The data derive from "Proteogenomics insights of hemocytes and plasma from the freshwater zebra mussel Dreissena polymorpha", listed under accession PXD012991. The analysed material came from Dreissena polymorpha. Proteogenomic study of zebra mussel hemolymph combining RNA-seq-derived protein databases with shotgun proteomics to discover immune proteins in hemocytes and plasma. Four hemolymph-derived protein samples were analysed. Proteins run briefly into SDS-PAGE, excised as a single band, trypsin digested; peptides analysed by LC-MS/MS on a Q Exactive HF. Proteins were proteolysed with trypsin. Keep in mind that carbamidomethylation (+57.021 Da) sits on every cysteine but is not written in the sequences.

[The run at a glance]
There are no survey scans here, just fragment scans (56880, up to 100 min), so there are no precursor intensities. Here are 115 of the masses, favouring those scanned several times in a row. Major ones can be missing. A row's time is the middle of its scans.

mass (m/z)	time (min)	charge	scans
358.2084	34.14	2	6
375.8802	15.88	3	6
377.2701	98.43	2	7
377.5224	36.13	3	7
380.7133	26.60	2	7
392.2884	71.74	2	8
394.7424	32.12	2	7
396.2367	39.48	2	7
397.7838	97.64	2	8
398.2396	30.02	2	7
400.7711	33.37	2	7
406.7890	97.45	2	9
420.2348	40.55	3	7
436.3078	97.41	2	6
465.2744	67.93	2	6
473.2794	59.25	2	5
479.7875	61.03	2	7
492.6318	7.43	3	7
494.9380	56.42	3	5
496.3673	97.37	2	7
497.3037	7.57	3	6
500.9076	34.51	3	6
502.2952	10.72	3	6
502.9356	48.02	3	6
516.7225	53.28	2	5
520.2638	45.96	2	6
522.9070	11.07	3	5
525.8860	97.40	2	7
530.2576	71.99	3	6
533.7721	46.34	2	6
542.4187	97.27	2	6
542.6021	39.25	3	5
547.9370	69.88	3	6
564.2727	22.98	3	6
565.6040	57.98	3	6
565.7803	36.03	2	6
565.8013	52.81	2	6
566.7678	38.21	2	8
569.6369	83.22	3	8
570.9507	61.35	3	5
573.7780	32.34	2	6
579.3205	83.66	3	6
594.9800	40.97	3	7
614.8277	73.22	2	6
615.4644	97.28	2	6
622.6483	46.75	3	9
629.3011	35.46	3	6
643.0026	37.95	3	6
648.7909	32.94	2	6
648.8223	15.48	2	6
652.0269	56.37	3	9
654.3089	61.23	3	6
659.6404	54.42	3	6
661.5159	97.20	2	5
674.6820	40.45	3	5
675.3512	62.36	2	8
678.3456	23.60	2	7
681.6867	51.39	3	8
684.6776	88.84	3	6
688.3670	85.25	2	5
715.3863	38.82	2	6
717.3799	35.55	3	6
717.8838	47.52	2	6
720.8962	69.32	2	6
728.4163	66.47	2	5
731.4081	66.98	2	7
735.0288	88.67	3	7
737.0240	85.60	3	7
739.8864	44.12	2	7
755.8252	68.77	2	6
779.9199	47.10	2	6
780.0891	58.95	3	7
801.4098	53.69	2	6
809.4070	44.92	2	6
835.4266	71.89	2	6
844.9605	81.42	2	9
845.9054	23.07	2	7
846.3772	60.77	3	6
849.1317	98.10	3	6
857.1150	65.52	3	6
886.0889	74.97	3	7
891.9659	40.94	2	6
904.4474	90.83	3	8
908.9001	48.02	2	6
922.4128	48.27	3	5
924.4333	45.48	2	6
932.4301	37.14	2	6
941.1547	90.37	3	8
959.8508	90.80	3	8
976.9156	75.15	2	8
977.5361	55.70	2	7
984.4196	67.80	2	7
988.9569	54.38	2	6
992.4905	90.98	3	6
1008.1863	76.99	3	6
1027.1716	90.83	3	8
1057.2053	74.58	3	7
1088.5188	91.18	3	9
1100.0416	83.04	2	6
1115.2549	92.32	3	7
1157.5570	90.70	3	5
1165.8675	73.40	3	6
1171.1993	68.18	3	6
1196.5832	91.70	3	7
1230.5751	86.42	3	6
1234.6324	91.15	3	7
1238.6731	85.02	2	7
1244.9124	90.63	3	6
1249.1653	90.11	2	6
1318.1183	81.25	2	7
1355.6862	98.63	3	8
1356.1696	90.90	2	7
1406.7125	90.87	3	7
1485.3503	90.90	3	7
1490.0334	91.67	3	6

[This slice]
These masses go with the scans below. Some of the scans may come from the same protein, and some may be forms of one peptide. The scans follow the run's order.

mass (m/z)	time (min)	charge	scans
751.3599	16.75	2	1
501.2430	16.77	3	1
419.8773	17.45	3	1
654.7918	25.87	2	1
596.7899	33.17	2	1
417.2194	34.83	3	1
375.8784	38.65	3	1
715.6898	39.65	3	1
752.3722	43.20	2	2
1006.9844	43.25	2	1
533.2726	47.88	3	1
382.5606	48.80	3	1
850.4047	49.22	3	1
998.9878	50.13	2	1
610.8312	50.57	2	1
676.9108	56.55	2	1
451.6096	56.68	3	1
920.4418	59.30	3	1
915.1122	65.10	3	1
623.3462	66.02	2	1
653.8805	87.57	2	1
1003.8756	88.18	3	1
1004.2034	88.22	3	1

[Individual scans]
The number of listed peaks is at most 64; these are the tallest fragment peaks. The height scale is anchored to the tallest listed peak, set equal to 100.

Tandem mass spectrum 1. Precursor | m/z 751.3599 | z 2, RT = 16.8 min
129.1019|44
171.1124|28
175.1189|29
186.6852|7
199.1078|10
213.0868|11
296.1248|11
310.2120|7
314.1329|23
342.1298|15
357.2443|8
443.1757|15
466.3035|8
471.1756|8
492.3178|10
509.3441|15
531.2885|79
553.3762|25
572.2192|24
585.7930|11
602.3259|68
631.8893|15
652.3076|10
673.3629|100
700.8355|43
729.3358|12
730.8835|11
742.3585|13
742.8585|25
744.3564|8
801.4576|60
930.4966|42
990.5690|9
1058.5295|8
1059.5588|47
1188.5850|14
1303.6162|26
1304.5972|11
Hits:
1. TPDEEEKAAPTASR 99%
Ion assignments:
  673.3629 y7
  531.2885 y5
  602.3259 y6
  801.4576 y8
  700.8355 y13^2
  930.4966 y9
  175.1189 y1
  171.1124 a2
  1303.6162 y12
  572.2192 b5
  314.1329 b3
  443.1757 b4
  342.1298 PDE internal
  1188.5850 y11
  742.3585 precursor-H2O^2
  296.1248 b3-H2O
  585.7930 y11-H2O^2
  213.0868 PD internal
  652.3076 y12^2
  199.1078 b2
  471.1756 PDEE internal

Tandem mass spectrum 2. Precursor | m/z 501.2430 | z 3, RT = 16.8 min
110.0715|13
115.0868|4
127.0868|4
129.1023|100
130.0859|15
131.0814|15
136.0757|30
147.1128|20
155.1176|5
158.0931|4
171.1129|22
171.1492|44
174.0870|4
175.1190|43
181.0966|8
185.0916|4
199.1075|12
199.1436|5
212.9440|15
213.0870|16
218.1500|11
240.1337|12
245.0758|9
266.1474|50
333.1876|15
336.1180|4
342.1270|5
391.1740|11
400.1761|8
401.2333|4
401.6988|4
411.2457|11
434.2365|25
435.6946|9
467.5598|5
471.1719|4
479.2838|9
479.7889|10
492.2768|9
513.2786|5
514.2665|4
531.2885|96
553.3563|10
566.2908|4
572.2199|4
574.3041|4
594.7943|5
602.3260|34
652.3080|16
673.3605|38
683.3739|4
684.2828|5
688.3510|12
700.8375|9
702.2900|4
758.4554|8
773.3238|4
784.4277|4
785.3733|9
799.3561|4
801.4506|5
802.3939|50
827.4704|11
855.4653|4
Same neutral mass as scan 1, at another charge and at about the same time. Shared peaks include that scan's b5, y1, y5, y6, y7, y8, y12^2 and y13^2.
Hits:
1. TPDEEEKAAPTASR 99%
Ion assignments:
  531.2885 y5
  266.1474 y5^2
  175.1190 y1
  673.3605 y7
  602.3260 y6
  434.2365 y4
  171.1129 a2
  652.3080 y12^2
  213.0870 PD internal
  333.1876 y3
  240.1337 AAP internal
  199.1075 b2
  245.0758 DE internal
  700.8375 y13^2
  181.0966 b2-H2O
  594.7943 y11^2
  342.1270 PDE internal
  801.4506 y8
  513.2786 y5-H2O
  467.5598 y13^3
  514.2665 y5-NH3
  185.0916 PD-CO internal
  784.4277 y8-NH3
  572.2199 b5
  158.0931 y1-NH3
  471.1719 PDEE internal
  401.2333 y8^2

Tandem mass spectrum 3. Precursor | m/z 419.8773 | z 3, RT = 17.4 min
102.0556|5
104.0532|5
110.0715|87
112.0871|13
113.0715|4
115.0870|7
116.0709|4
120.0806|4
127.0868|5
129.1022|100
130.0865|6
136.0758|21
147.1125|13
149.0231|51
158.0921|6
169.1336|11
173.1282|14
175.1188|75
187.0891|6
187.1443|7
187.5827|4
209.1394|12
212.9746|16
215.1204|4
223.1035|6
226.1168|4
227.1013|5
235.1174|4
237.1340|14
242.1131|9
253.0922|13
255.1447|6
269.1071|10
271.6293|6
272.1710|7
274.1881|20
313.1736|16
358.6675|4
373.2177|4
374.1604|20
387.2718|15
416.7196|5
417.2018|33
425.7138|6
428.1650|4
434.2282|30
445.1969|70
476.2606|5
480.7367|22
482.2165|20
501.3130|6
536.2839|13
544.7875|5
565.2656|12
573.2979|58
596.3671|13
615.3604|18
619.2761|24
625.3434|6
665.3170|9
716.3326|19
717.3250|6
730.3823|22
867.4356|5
Hits:
1. KMMHDNNLVR 99%
Ion assignments:
  110.0715 imm H
  175.1188 y1
  434.2282 y7^2
  730.3823 y6
  374.1604 b3-NH3
  274.1881 y2
  615.3604 y5
  387.2718 y3
  112.0871 imm R-NH3
  565.2656 y9^2
  501.3130 y4
  187.0891 b3-H2O^2
  425.7138 y7-NH3^2
  158.0921 y1-NH3
  104.0532 imm M
  867.4356 y7
  187.5827 b3-NH3^2
Probably co-isolated: RGCAPPHFCR/3 at m/z 419.86, with b4 445.1969, y3 482.2165, y4 619.2761, y5 716.3326

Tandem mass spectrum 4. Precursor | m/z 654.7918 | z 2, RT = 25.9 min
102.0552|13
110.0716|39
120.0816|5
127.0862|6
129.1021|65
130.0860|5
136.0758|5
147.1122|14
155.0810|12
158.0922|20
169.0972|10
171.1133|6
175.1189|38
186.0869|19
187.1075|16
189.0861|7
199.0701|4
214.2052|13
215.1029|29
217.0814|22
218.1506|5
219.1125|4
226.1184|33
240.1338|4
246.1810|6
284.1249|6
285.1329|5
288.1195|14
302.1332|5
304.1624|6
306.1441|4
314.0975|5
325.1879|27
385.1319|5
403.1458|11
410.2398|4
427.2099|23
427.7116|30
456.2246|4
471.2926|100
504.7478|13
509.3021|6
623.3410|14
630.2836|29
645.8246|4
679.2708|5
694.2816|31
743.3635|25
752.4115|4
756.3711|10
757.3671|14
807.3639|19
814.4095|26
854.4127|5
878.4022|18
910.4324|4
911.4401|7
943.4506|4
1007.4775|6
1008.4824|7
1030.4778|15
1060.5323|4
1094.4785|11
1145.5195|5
Hits:
1. VDSEAINM(ox)EER 99%
Ion assignments:
  175.1189 y1
  694.2816 y5
  630.2836 y5-CH4SO
  215.1029 b2
  814.4095 y7-CH4SO
  743.3635 y6-CH4SO
  158.0922 y1-NH3
  807.3639 y6
  878.4022 y7
  187.1075 a2
  1030.4778 y9-CH4SO
  288.1195 SEA internal
  102.0552 imm E
  403.1458 DSEA internal
  1094.4785 y9
  284.1249 b3-H2O
  304.1624 y2
  302.1332 b3
  943.4506 y8-CH4SO

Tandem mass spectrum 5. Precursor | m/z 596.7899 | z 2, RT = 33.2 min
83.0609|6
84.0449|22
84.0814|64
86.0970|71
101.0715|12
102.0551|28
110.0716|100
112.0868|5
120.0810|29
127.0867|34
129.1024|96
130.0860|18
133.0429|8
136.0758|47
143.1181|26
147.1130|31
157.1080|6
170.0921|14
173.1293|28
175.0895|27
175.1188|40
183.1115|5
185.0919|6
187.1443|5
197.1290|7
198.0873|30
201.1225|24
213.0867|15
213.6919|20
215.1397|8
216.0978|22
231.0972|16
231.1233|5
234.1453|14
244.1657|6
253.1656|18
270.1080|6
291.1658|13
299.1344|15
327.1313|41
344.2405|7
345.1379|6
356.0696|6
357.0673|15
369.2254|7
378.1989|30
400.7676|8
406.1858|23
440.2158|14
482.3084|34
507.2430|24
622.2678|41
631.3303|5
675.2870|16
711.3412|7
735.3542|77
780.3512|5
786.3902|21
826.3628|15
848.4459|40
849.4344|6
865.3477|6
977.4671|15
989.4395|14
Hits:
1. GGTEILDESGSK 99%
Ion assignments:
  129.1024 y1-H2O
  735.3542 y7
  86.0970 imm L/I
  84.0814 imm K-NH3
  622.2678 y6
  327.1313 b4-H2O
  848.4459 y8
  147.1130 y1
  198.0873 b3-H2O
  378.1989 y4
  102.0551 imm E
  507.2430 y5
  84.0449 imm E-H2O
  216.0978 b3
  130.0860 y1-NH3
  977.4671 y9
  440.2158 b5-H2O
  234.1453 y2
  291.1658 y3
  345.1379 b4

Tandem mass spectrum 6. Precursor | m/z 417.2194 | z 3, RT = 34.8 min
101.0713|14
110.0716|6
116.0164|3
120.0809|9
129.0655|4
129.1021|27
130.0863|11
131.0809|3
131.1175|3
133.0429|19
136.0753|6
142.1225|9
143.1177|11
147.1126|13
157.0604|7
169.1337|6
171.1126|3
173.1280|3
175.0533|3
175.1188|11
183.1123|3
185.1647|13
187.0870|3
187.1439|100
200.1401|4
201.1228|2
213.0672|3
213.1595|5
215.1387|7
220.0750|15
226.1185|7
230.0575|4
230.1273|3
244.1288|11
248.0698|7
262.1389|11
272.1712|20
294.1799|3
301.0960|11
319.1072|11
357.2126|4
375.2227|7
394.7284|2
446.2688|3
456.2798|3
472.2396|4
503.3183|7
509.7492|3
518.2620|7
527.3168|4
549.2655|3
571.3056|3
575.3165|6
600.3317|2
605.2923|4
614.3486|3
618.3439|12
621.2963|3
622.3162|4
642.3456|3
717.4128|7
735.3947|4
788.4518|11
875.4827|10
Hits:
1. TICSAVDKLDK 99%
Ion assignments:
  187.1439 a2
  129.1021 y1-H2O
  133.0429 imm C(cam)
  220.0750 CS-CO internal
  147.1126 y1
  618.3439 y5
  788.4518 y7
  130.0863 y1-NH3
  319.1072 CSA internal
  143.1177 AV-CO internal
  244.1288 y2-H2O
  301.0960 CSA-H2O internal
  262.1389 y2
  875.4827 y8
  518.2620 y9^2
  248.0698 CS internal
  717.4128 y6
  503.3183 y4
  375.2227 y3
  215.1387 b2
  230.0575 CS-H2O internal
  357.2126 y3-H2O
  472.2396 DKLD internal
  509.7492 y9-NH3^2
  171.1126 AV internal
  456.2798 VDKL internal
  600.3317 y5-H2O
  394.7284 y7^2

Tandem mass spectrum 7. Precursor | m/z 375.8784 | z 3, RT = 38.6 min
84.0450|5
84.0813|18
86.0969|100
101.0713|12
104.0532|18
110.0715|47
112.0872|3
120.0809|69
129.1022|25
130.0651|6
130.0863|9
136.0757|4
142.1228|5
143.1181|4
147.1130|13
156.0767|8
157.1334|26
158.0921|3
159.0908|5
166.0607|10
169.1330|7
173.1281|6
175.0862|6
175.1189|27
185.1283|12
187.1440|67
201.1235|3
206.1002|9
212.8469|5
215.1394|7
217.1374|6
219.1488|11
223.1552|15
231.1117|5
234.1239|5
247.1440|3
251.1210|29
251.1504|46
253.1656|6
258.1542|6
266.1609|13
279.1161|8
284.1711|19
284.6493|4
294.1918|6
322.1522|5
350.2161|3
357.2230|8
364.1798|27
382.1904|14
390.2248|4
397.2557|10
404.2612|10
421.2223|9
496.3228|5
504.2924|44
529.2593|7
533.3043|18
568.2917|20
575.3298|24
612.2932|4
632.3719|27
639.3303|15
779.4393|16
Hits:
1. HLMFTVIHK 99%
Ion assignments:
  86.0969 imm L/I
  120.0809 imm F
  110.0715 imm H
  251.1504 b2
  251.1210 MF-CO internal
  364.1798 b3-H2O
  129.1022 y1-H2O
  284.1711 y2
  84.0813 imm K-NH3
  104.0532 imm M
  223.1552 a2
  382.1904 b3
  147.1130 y1
  266.1609 y2-H2O
  397.2557 y3
  130.0863 y1-NH3
  279.1161 MF internal
  529.2593 b4
  173.1281 TV-CO internal
  496.3228 y4
  612.2932 b5-H2O
  201.1235 TV internal
  350.2161 VIH internal

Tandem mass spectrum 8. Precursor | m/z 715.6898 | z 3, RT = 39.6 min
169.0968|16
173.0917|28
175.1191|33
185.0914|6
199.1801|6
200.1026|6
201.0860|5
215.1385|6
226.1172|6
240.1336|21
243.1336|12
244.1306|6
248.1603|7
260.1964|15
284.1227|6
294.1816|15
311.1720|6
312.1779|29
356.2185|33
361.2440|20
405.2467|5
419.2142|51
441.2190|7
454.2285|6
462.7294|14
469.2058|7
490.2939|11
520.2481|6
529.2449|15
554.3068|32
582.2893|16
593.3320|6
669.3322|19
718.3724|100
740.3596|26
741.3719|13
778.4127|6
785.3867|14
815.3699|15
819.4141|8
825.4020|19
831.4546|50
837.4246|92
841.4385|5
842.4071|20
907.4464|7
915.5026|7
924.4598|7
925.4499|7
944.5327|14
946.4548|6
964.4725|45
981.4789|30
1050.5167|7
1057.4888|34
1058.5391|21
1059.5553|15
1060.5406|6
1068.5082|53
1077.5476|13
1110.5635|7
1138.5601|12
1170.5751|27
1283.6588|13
Hits:
1. KLYTSANEGLSGSPADLEHR 99%
Ion assignments:
  837.4246 y7
  1068.5082 y10
  419.2142 y7^2
  964.4725 b9
  175.1191 y1
  554.3068 y4
  981.4789 y9
  312.1779 y2
  740.3596 y6
  669.3322 y5
  169.0968 PA internal
  582.2893 y11-H2O^2
  1059.5553 b10-H2O
  462.7294 y8^2
  1077.5476 b10
  243.1336 LE internal
  819.4141 y7-H2O
  441.2190 y3
  907.4464 b8
  924.4598 y8
  1050.5167 y10-H2O
  1060.5406 b10-NH3
  778.4127 b7
  593.3320 b5
  185.0914 SP internal
  215.1385 LE-CO internal
  454.2285 b8^2
  284.1227 PAD internal
  946.4548 b9-H2O
  405.2467 b3
Probably co-isolated: TAAQNIIPSSTGAAK/2 at m/z 715.38, with b2 173.0917, b3 244.1306, y8 718.3724, y9 831.4546, b14 1283.6588

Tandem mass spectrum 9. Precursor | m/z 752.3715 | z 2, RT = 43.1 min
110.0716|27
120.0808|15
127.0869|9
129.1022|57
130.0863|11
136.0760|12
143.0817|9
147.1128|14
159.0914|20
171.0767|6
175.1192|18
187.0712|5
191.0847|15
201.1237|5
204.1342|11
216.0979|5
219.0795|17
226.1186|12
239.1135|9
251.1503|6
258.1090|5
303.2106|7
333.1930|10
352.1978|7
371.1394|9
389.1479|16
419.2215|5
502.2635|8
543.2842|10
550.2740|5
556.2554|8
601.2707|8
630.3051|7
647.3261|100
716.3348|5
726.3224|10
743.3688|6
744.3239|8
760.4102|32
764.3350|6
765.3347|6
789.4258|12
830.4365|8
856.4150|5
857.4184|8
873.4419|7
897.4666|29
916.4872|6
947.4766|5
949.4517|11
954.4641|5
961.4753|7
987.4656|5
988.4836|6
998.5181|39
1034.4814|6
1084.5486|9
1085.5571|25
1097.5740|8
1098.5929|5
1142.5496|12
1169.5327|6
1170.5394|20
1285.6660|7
Hits:
1. SMSTVTHLPGGNFR 99%
Ion assignments:
  647.3261 y6
  998.5181 y9
  760.4102 y7
  897.4666 y8
  110.0716 imm H
  175.1192 y1
  219.0795 b2
  389.1479 b4-H2O
  191.0847 a2
  120.0808 imm F
  726.3224 b7-H2O
  239.1135 TH internal
  857.4184 b8
  352.1978 THL internal
  630.3051 y6-NH3
  1285.6660 y12
  743.3688 precursor-H2O^2
  251.1503 HL internal
  954.4641 b9
  550.2740 y5
  201.1237 TV internal

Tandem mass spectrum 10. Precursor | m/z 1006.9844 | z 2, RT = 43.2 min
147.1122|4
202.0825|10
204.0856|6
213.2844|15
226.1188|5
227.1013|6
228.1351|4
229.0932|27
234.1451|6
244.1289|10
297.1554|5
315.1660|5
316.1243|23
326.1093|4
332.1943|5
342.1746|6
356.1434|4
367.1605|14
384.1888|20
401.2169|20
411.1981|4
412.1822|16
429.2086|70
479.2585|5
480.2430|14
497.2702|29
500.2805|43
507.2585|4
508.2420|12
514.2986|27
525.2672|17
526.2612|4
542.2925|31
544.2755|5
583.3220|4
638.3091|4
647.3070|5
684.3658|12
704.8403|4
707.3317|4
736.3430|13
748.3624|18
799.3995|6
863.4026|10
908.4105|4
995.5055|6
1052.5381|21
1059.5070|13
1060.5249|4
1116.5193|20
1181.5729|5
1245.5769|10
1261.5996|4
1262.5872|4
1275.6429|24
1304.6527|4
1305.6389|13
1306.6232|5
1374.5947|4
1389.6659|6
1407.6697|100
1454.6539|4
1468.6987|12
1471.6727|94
Hits:
1. LSNNIPEEGPVDTM(ox)PAGQK 99%
Ion assignments:
  1407.6697 y14-CH4SO
  1471.6727 y14
  429.2086 b4
  500.2805 y5
  542.2925 b5
  514.2986 a5
  229.0932 NN internal
  316.1243 SNN internal
  1052.5381 y11-CH4SO
  401.2169 a4
  1116.5193 y11
  748.3624 y7
  525.2672 b5-NH3
  412.1822 b4-NH3
  1059.5070 y10
  736.3430 y14^2
  684.3658 y7-CH4SO
  863.4026 y8
  202.0825 SN internal
  1245.5769 y12
  227.1013 PE internal
  342.1746 NNI internal
  1181.5729 y12-CH4SO
  297.1554 b3-H2O
  647.3070 y6
  315.1660 b3
  332.1943 y3
  226.1188 PAG internal
  583.3220 y6-CH4SO
  147.1122 y1
  411.1981 b4-H2O
  228.1351 NI internal
  356.1434 PEE internal
  1454.6539 y14-NH3
  1374.5947 y13

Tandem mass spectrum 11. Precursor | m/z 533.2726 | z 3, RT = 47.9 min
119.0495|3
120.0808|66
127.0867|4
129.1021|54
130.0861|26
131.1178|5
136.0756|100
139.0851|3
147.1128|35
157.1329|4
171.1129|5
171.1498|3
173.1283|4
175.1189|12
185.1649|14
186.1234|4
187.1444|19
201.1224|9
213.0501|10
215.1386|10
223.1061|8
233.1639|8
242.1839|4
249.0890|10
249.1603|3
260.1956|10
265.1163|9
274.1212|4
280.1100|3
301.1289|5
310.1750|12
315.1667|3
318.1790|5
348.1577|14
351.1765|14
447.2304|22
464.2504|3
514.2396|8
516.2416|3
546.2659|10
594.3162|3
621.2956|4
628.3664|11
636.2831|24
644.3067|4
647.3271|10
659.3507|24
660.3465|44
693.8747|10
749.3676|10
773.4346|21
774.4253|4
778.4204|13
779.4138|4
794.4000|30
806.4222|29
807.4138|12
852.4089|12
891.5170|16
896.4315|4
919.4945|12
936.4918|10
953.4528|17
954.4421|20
Hits:
1. M(ox)TVVQSYIGGVHYK 99%
Ion assignments:
  136.0756 imm Y
  129.1021 y1-H2O
  660.3465 y6
  147.1128 y1
  130.0861 y1-NH3
  447.2304 b4
  773.4346 y7
  348.1577 b3
  351.1765 GGVH internal
  310.1750 y2
  249.0890 b2
  936.4918 y8
  644.3067 b6-H2O
  315.1667 VQS internal

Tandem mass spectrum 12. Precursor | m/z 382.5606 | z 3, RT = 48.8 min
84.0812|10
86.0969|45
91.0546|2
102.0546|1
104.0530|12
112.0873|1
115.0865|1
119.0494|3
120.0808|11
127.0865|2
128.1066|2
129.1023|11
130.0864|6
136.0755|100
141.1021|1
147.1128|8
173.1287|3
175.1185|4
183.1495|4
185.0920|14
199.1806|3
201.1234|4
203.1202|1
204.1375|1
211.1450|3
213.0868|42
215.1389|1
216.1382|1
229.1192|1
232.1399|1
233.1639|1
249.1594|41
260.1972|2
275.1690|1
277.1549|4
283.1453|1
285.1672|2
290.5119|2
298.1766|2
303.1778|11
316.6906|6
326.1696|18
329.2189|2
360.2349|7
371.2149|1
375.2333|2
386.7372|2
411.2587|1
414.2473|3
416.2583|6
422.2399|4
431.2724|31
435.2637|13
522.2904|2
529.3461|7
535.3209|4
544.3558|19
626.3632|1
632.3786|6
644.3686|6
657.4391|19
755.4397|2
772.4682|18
Hits:
1. YLPDLIAGRK 99%
Ion assignments:
  136.0755 imm Y
  86.0969 imm L/I
  213.0868 PD internal
  249.1594 a2
  431.2724 y4
  657.4391 y6
  544.3558 y5
  772.4682 y7
  326.1696 LPD internal
  185.0920 PD-CO internal
  435.2637 y8^2
  129.1023 y1-H2O
  84.0812 imm K-NH3
  147.1128 y1
  360.2349 y3
  130.0864 y1-NH3
  183.1495 LP-CO internal
  201.1234 DL-CO internal
  277.1549 b2
  211.1450 LP internal
  414.2473 y4-NH3
  285.1672 AGR internal
  290.5119 y8^3
  386.7372 y7^2
  755.4397 y7-NH3
  112.0873 imm R-NH3
  229.1192 DL internal
  216.1382 y4^2
Probably co-isolated: MPLFGAK/2 at m/z 382.21, with y3 275.1690, y4 422.2399, y5 535.3209, y6 632.3786

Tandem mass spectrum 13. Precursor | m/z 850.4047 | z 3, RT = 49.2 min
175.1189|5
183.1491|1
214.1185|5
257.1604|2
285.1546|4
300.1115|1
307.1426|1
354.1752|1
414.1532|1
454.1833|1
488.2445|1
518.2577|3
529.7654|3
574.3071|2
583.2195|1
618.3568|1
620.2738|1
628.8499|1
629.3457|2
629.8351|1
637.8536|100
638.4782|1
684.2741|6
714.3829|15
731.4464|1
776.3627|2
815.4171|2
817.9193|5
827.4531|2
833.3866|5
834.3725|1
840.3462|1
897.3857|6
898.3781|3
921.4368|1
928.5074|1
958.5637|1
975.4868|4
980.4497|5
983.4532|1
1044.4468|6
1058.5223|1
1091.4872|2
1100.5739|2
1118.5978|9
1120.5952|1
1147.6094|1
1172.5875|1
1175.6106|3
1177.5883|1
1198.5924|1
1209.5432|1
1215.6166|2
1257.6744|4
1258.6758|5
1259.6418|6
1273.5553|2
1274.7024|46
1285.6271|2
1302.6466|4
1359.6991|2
Hits:
1. LRKEEGFDTVTTQFGGVTEM(ox)CK 90%
Ion assignments:
  1259.6418 b11-NH3
  897.3857 y8
  1044.4468 y9
  684.2741 y5
  980.4497 y9-CH4SO
  817.9193 b14-H2O^2
  975.4868 b8
  1175.6106 b10
  529.7654 b9-H2O^2
  776.3627 y7-CH4SO
  1359.6991 b12-H2O
  1273.5553 y11
  1209.5432 y21-H2O^2
  1147.6094 a10
  620.2738 y5-CH4SO
  1058.5223 b9-H2O
  629.8351 b11-H2O^2
  454.1833 y3
  307.1426 y2
  840.3462 y7
  583.2195 y4
  488.2445 b8^2

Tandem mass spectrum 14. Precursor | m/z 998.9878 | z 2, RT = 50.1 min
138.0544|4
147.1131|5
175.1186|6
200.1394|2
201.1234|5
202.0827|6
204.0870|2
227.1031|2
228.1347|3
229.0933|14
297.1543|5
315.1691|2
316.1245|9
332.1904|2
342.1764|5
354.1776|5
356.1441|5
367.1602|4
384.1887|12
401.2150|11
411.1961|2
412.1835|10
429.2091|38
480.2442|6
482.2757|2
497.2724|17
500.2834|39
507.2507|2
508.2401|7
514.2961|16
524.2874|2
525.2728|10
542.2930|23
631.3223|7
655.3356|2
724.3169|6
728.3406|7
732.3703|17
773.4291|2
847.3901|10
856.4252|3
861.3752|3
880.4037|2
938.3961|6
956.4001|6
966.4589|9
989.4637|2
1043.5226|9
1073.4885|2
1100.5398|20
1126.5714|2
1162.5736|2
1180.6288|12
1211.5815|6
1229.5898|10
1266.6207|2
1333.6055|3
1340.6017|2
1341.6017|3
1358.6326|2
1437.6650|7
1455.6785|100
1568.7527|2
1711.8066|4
Against scan 10, the neutral mass is about 15.99 Da lighter. Recurring here: scan 10's b3, b4, b5, y1, y3 and y5. Moved by the same mass: scan 10's y6 to 631.3223, y7 to 732.3703, y8 to 847.3901, y10 to 1043.5226, y11 to 1100.5398.
Hits:
1. LSNNIPEEGPVDTMPAGQK 99%
Ion assignments:
  1455.6785 y14
  500.2834 y5
  429.2091 b4
  542.2930 b5
  1100.5398 y11
  732.3703 y7
  514.2961 a5
  229.0933 NN internal
  401.2150 a4
  847.3901 y8
  412.1835 b4-NH3
  1229.5898 y12
  525.2728 b5-NH3
  1043.5226 y10
  316.1245 SNN internal
  728.3406 y14^2
  1437.6650 y14-H2O
  631.3223 y6
  202.0827 SN internal
  1211.5815 y12-H2O
  297.1543 b3-H2O
  201.1234 b2
  354.1776 PAGQ internal
  147.1131 y1
  342.1764 NNI internal
  356.1441 PEE internal
  228.1347 NI internal
  1341.6017 y13-NH3
  315.1691 b3
  200.1394 NI-CO internal
  332.1904 y3
  411.1961 b4-H2O
  227.1031 PE internal
  1358.6326 y13
  1340.6017 y13-H2O
  880.4037 b8-NH3
  524.2874 b5-H2O
  1568.7527 y15

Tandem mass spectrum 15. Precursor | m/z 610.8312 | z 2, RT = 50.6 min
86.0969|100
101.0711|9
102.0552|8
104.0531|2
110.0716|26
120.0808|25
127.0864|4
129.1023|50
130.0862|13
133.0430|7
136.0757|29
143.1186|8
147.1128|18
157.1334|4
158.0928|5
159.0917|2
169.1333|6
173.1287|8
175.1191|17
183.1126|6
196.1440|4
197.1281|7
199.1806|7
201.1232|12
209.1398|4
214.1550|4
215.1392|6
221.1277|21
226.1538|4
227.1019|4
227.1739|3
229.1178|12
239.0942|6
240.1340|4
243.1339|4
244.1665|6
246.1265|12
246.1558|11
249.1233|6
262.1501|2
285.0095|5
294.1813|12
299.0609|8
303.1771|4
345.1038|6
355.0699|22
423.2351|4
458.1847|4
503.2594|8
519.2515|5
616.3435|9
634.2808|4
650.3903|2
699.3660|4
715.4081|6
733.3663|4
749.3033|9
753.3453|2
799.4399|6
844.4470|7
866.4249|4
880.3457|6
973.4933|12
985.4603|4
Hits:
1. IDNDIKLDFK 99%
Ion assignments:
  86.0969 imm L/I
  129.1023 y1-H2O
  120.0808 imm F
  147.1128 y1
  130.0862 y1-NH3
  229.1178 b2
  201.1232 a2
  294.1813 y2
  345.1038 DND internal
  458.1847 b4
  699.3660 b6
  650.3903 y5

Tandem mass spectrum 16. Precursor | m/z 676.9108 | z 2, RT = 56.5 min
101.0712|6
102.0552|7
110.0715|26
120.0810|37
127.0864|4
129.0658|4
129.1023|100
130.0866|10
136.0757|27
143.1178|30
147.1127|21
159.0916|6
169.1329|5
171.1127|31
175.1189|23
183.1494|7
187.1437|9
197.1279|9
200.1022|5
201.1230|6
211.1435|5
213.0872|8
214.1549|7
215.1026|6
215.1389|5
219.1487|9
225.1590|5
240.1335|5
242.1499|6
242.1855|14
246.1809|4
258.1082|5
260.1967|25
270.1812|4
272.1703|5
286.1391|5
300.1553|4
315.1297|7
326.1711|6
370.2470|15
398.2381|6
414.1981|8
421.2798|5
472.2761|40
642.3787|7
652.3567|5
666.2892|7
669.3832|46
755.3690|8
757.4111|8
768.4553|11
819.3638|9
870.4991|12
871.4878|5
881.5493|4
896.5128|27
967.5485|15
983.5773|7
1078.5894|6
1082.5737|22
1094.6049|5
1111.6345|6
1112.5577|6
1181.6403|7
Hits:
1. LKQILDAVPDIK 99%
Ion assignments:
  129.1023 y1-H2O
  472.2761 y4
  260.1967 y2
  147.1127 y1
  370.2470 b3
  242.1855 b2
  870.4991 y8
  130.0866 y1-NH3
  757.4111 y7
  983.5773 y9
  642.3787 y6
  1111.6345 y10
  101.0712 imm Q
  326.1711 PDI internal
  225.1590 b2-NH3
  1094.6049 y10-NH3
  286.1391 DAV internal
  300.1553 LDA internal
  881.5493 b8

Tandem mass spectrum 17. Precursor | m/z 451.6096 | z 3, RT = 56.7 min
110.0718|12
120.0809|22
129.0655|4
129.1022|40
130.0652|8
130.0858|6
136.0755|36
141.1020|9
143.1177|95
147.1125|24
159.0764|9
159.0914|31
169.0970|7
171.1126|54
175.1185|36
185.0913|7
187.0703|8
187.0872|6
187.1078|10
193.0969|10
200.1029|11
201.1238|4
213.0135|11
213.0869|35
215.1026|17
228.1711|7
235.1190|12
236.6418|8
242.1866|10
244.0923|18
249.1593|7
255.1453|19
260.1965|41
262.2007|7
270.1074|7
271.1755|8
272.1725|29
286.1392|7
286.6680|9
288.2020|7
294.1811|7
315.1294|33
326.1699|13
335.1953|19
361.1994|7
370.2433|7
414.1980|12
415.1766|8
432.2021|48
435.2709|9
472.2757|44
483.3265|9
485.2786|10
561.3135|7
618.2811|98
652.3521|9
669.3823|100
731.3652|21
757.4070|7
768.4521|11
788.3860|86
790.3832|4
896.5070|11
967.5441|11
Same neutral mass as scan 16, at another charge and at about the same time. The peaks in common include scan 16's b2, b3, y1, y2, y4 and y7.
Hits:
1. LKQILDAVPDIK 90%
Ion assignments:
  472.2757 y4
  260.1965 y2
  129.1022 y1-H2O
  147.1125 y1
  242.1866 b2
  483.3265 b4
  236.6418 y4^2
  757.4070 y7
  370.2433 b3
  130.0858 y1-NH3
Probably co-isolated: AVVDAGAVPHFLR/3 at m/z 451.25, with b2 171.1126, y1 175.1185, y2 288.2020, y3 435.2709, y5 669.3823, y6 768.4521, y8 896.5070, y9 967.5441

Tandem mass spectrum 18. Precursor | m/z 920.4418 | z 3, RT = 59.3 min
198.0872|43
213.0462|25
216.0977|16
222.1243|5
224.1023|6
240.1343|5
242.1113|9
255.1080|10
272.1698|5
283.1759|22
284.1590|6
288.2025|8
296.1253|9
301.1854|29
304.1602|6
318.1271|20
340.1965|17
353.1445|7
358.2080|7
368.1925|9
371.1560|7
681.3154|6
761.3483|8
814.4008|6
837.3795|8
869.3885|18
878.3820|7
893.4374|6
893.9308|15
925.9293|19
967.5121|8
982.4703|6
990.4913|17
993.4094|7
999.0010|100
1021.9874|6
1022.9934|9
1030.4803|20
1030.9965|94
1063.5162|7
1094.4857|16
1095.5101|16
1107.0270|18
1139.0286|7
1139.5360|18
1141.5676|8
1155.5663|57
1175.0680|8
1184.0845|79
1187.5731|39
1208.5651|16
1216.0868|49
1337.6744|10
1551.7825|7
Hits:
1. GTGLGPSEPLLSEGRVDSEAINM(ox)EER 90%
Ion assignments:
  999.0010 y18-CH4SO^2
  1030.9965 y18^2
  1155.5663 y21-CH4SO^2
  1216.0868 y22^2
  198.0872 b3-H2O
  1187.5731 y21^2
  1030.4803 y9-CH4SO
  925.9293 y16^2
  869.3885 y15^2
  1139.5360 y20^2 13C
  1094.4857 y9
  216.0977 b3
  1095.5101 y19^2
  893.9308 y16-CH4SO^2
  242.1113 GPS internal
  368.1925 b5-H2O
  761.3483 y13^2
  371.1560 GPSE internal
  1139.0286 y20^2
  1063.5162 y19-CH4SO^2
  982.4703 y17^2
  304.1602 y2
  1021.9874 y18-H2O^2
  814.4008 y7-CH4SO
  224.1023 GPS-H2O internal
  681.3154 b8-H2O

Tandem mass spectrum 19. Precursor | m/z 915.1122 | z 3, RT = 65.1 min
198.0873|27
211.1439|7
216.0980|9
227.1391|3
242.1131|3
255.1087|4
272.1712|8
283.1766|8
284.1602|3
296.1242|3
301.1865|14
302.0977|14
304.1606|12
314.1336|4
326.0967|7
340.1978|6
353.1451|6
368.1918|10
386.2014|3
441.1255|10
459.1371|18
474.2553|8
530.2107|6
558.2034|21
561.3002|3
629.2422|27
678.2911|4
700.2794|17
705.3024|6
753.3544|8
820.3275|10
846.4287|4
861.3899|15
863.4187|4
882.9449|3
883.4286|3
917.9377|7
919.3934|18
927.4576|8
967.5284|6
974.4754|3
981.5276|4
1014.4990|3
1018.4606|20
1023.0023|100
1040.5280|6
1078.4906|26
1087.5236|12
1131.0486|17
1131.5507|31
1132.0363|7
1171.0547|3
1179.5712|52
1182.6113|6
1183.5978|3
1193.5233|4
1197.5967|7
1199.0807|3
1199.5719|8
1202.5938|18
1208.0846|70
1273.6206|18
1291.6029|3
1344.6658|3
Against scan 18, this peptide measures about 15.99 Da lighter. Shared peaks include scan 18's b3 and y2. Moved by the same mass, divided by the ion's charge: scan 18's y9 to 1078.4906, y13^2 to 753.3544, y15^2 to 861.3899, y16^2 to 917.9377, y17^2 to 974.4754.
Hits:
1. GTGLGPSEPLLSEGRVDSEAINMEER 99%
Ion assignments:
  1023.0023 y18^2
  1208.0846 y22^2
  1179.5712 y21^2
  1131.5507 y20^2 13C
  198.0873 b3-H2O
  1078.4906 y9
  1131.0486 y20^2
  861.3899 y15^2
  304.1606 y2
  1087.5236 y19^2
  368.1918 b5-H2O
  216.0980 b3
  1199.5719 y22-NH3^2
  753.3544 y13^2
  917.9377 y16^2
  211.1439 PL internal
  314.1336 PSE internal
  678.2911 y5
  1193.5233 y10
  296.1242 PSE-H2O internal
  1014.4990 y18-NH3^2
  1199.0807 y22-H2O^2
  974.4754 y17^2
  1171.0547 y21-NH3^2
  386.2014 b5
  242.1131 GPS internal

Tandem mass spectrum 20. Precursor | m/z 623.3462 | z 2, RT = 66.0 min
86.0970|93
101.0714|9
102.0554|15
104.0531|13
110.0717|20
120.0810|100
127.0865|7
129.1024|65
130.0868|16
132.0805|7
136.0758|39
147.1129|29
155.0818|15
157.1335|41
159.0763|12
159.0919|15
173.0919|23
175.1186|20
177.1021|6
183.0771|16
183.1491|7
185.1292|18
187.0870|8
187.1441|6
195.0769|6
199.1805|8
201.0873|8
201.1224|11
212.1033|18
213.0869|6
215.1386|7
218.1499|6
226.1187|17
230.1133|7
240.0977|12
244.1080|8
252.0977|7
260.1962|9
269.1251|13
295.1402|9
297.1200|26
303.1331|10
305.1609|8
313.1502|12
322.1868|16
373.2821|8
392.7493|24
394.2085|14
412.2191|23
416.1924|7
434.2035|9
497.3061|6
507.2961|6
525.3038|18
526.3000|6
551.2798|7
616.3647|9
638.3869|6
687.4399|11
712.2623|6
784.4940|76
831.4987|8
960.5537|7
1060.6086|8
Hits:
1. EAGGFPGASVILK 99%
Ion assignments:
  120.0810 imm F
  86.0970 imm L/I
  784.4940 y8
  129.1024 y1-H2O
  147.1129 y1
  297.1200 b4-H2O
  392.7493 y8^2
  412.2191 PGASV internal
  173.0919 a2
  525.3038 PGASVI internal
  226.1187 PGA internal
  130.0868 y1-NH3
  183.0771 b2-H2O
  155.0818 PG internal
  102.0554 a1
  240.0977 b3-H2O
  313.1502 PGAS internal
  159.0763 AS internal
  687.4399 y7
  260.1962 y2
  373.2821 y3
  201.0873 b2
  127.0865 PG-CO internal
  230.1133 a3

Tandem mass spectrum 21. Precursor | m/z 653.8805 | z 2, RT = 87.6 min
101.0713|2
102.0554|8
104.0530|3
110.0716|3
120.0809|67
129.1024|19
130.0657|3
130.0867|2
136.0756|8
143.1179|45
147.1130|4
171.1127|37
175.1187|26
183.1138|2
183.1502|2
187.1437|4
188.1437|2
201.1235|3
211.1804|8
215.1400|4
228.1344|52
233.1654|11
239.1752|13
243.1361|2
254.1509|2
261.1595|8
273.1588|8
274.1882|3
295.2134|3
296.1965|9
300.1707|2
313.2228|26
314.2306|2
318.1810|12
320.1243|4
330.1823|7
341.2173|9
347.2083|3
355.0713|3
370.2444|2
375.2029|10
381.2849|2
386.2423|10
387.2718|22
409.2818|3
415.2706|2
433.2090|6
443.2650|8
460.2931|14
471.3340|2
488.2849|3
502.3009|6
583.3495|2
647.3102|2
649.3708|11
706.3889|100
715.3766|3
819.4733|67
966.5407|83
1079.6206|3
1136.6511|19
Hits:
1. GLGLFLGFDLVR 99%
Ion assignments:
  706.3889 y6
  966.5407 y8
  819.4733 y7
  120.0809 imm F
  228.1344 b3
  143.1179 a2
  171.1127 b2
  313.2228 a4
  175.1187 y1
  387.2718 y3
  1136.6511 y10
  460.2931 a5
  318.1810 GLF internal
  233.1654 LF-CO internal
  649.3708 y5
  341.2173 b4
  261.1595 LF internal
  502.3009 y4
  433.2090 LGFD internal
  320.1243 GFD internal
  488.2849 b5
  1079.6206 y9
  274.1882 y2
  370.2444 y3-NH3

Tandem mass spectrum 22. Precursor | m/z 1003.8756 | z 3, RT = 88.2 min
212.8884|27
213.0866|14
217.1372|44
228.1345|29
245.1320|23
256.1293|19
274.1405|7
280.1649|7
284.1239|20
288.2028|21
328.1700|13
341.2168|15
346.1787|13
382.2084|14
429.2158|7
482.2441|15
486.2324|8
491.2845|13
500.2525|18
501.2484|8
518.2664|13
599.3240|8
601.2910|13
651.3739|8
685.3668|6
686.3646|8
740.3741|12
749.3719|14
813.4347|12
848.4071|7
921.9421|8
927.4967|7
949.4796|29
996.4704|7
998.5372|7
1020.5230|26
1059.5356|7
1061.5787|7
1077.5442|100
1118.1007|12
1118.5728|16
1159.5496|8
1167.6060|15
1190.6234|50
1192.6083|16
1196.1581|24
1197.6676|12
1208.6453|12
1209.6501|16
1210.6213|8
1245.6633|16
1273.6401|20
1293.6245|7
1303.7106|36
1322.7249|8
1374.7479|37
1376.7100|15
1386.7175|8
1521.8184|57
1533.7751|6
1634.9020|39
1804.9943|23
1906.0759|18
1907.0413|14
Hits:
1. MLTTAVGVNSQTGIIFALLGASLEESEKK at M+2 99%
Ion assignments:
  1077.5442 y10
  1521.8184 y14
  1190.6234 y11
  217.1372 a2
  1634.9020 y15
  1374.7479 y13
  1303.7106 y12
  949.4796 y8
  228.1345 AVG internal
  1020.5230 y9
  1196.1581 y23^2
  1804.9943 y17
  245.1320 b2
  256.1293 TTA-H2O internal
  1906.0759 y18
  500.2525 b5-H2O
  1245.6633 y24^2
  749.3719 y6
  328.1700 b3-H2O
  346.1787 b3
  491.2845 y4
  518.2664 b5
  1118.1007 y21^2
  599.3240 b6-H2O
  1322.7249 y26-H2O^2
  429.2158 b4-H2O
  274.1405 TTA internal
  1059.5356 y10-H2O

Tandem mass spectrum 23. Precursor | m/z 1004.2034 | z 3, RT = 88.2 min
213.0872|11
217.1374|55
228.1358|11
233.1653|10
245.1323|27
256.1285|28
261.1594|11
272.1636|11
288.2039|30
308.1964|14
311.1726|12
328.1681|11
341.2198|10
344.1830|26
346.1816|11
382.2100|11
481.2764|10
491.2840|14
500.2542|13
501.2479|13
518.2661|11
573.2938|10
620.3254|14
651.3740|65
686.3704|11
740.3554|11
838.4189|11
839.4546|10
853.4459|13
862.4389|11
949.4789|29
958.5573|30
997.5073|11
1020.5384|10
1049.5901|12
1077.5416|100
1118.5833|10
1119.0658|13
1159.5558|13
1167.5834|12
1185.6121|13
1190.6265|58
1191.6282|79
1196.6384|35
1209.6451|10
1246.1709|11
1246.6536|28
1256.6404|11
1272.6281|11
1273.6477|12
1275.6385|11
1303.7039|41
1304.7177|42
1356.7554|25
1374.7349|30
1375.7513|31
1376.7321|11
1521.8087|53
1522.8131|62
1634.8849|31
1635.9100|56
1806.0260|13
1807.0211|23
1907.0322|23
Hits:
1. MLTTAVGVN(deam)SQTGIIFALLGASLEESEKK at M+2 70%
2. MLTTAVGVNSQ(deam)TGIIFALLGASLEESEKK at M+2 20%
Ion assignments for the leading candidate:
  1077.5416 y10
  1191.6282 y11 13C
  1522.8131 y14 13C
  1190.6265 y11
  217.1374 a2
  1521.8087 y14
  1304.7177 y12 13C
  1303.7039 y12
  1196.6384 y23^2
  1634.8849 y15
  1374.7349 y13
  949.4789 y8
  245.1323 b2
  1356.7554 y13-H2O
  491.2840 y4
  620.3254 y5
  500.2542 b5-H2O
  346.1816 b3
  328.1681 b3-H2O
  261.1594 IF internal
  1246.1709 y24^2
  518.2661 b5
  228.1358 AVG internal
  862.4389 y7
  1020.5384 y9
  233.1653 IF-CO internal
  1118.5833 y21^2

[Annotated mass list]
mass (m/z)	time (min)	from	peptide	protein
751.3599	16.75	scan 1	TPDEEEKAAPTASR	Cation-transporting P-type ATPase N-terminal domain-containing protein (A0A9D4JTL6)
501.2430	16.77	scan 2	TPDEEEKAAPTASR	Cation-transporting P-type ATPase N-terminal domain-containing protein (A0A9D4JTL6)
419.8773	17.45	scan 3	KMMHDNNLVR	Cation-transporting P-type ATPase N-terminal domain-containing protein (A0A9D4JTL6)
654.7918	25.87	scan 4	VDSEAINM(ox)EER	Cation-transporting P-type ATPase N-terminal domain-containing protein (A0A9D4JTL6)
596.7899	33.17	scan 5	GGTEILDESGSK	Aminomethyltransferase (A0A9D4JLT0)
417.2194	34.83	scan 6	TICSAVDKLDK	histidine--tRNA ligase (A0A9D4K8E4)
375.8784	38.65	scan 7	HLMFTVIHK	GMP reductase (A0A9D4DZE6)
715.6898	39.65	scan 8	KLYTSANEGLSGSPADLEHR	Cation-transporting P-type ATPase N-terminal domain-containing protein (A0A9D4JTL6)
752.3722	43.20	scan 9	SMSTVTHLPGGNFR	Cation-transporting P-type ATPase N-terminal domain-containing protein (A0A9D4JTL6)
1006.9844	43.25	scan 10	LSNNIPEEGPVDTM(ox)PAGQK	Cation-transporting P-type ATPase N-terminal domain-containing protein (A0A9D4JTL6)
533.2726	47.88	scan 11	M(ox)TVVQSYIGGVHYK	Cation-transporting P-type ATPase N-terminal domain-containing protein (A0A9D4JTL6)
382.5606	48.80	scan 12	YLPDLIAGRK	Uncharacterized protein (A0A9D4LRV9)
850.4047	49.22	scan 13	LRKEEGFDTVTTQFGGVTEM(ox)CK	Cation-transporting P-type ATPase N-terminal domain-containing protein (A0A9D4JTL6)
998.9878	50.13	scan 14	LSNNIPEEGPVDTMPAGQK	Cation-transporting P-type ATPase N-terminal domain-containing protein (A0A9D4JTL6)
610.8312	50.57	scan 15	IDNDIKLDFK	GMP reductase (A0A9D4DZE6)
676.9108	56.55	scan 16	LKQILDAVPDIK	GMP reductase (A0A9D4DZE6)
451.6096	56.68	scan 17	LKQILDAVPDIK	GMP reductase (A0A9D4DZE6)
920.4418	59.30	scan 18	GTGLGPSEPLLSEGRVDSEAINM(ox)EER	Cation-transporting P-type ATPase N-terminal domain-containing protein (A0A9D4JTL6)
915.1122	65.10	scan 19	GTGLGPSEPLLSEGRVDSEAINMEER	Cation-transporting P-type ATPase N-terminal domain-containing protein (A0A9D4JTL6)
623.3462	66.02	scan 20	EAGGFPGASVILK	Aminomethyltransferase (A0A9D4JLT0)
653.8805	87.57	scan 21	GLGLFLGFDLVR	Uncharacterized protein (A0A9D4LRV9)
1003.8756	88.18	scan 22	MLTTAVGVNSQTGIIFALLGASLEESEKK at M+2	Cation-transporting P-type ATPase N-terminal domain-containing protein (A0A9D4JTL6)
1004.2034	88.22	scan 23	MLTTAVGVN(deam)SQTGIIFALLGASLEESEKK at M+2 (uncertain)	Cation-transporting P-type ATPase N-terminal domain-containing protein (A0A9D4JTL6)

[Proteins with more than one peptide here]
- Scans 1, 2, 3, 4, 8, 9, 10, 11, 13, 14, 18, 19, 22 and 23: 10 peptides of Cation-transporting P-type ATPase N-terminal domain-containing protein (DPMN_121501, A0A9D4JTL6). These scans cover residues 157-198, 386-414, 434-459, 473-505, 595-604, 631-644 and 729-742 of its 969 residues.
- Scans 5 and 20: 2 peptides of Aminomethyltransferase (DPMN_118323, A0A9D4JLT0). These scans cover residues 295-307 and 329-340 of its 401 residues.
- Scans 7, 15, 16 and 17: 3 peptides of GMP reductase (DPMN_171587, A0A9D4DZE6). These scans cover residues 4-13, 70-78 and 113-124 of its 351 residues.
- Scans 12 and 21: 2 peptides of Uncharacterized protein (DPMN_024711, A0A9D4LRV9). These scans cover residues 365-376 and 593-602 of its 764 residues.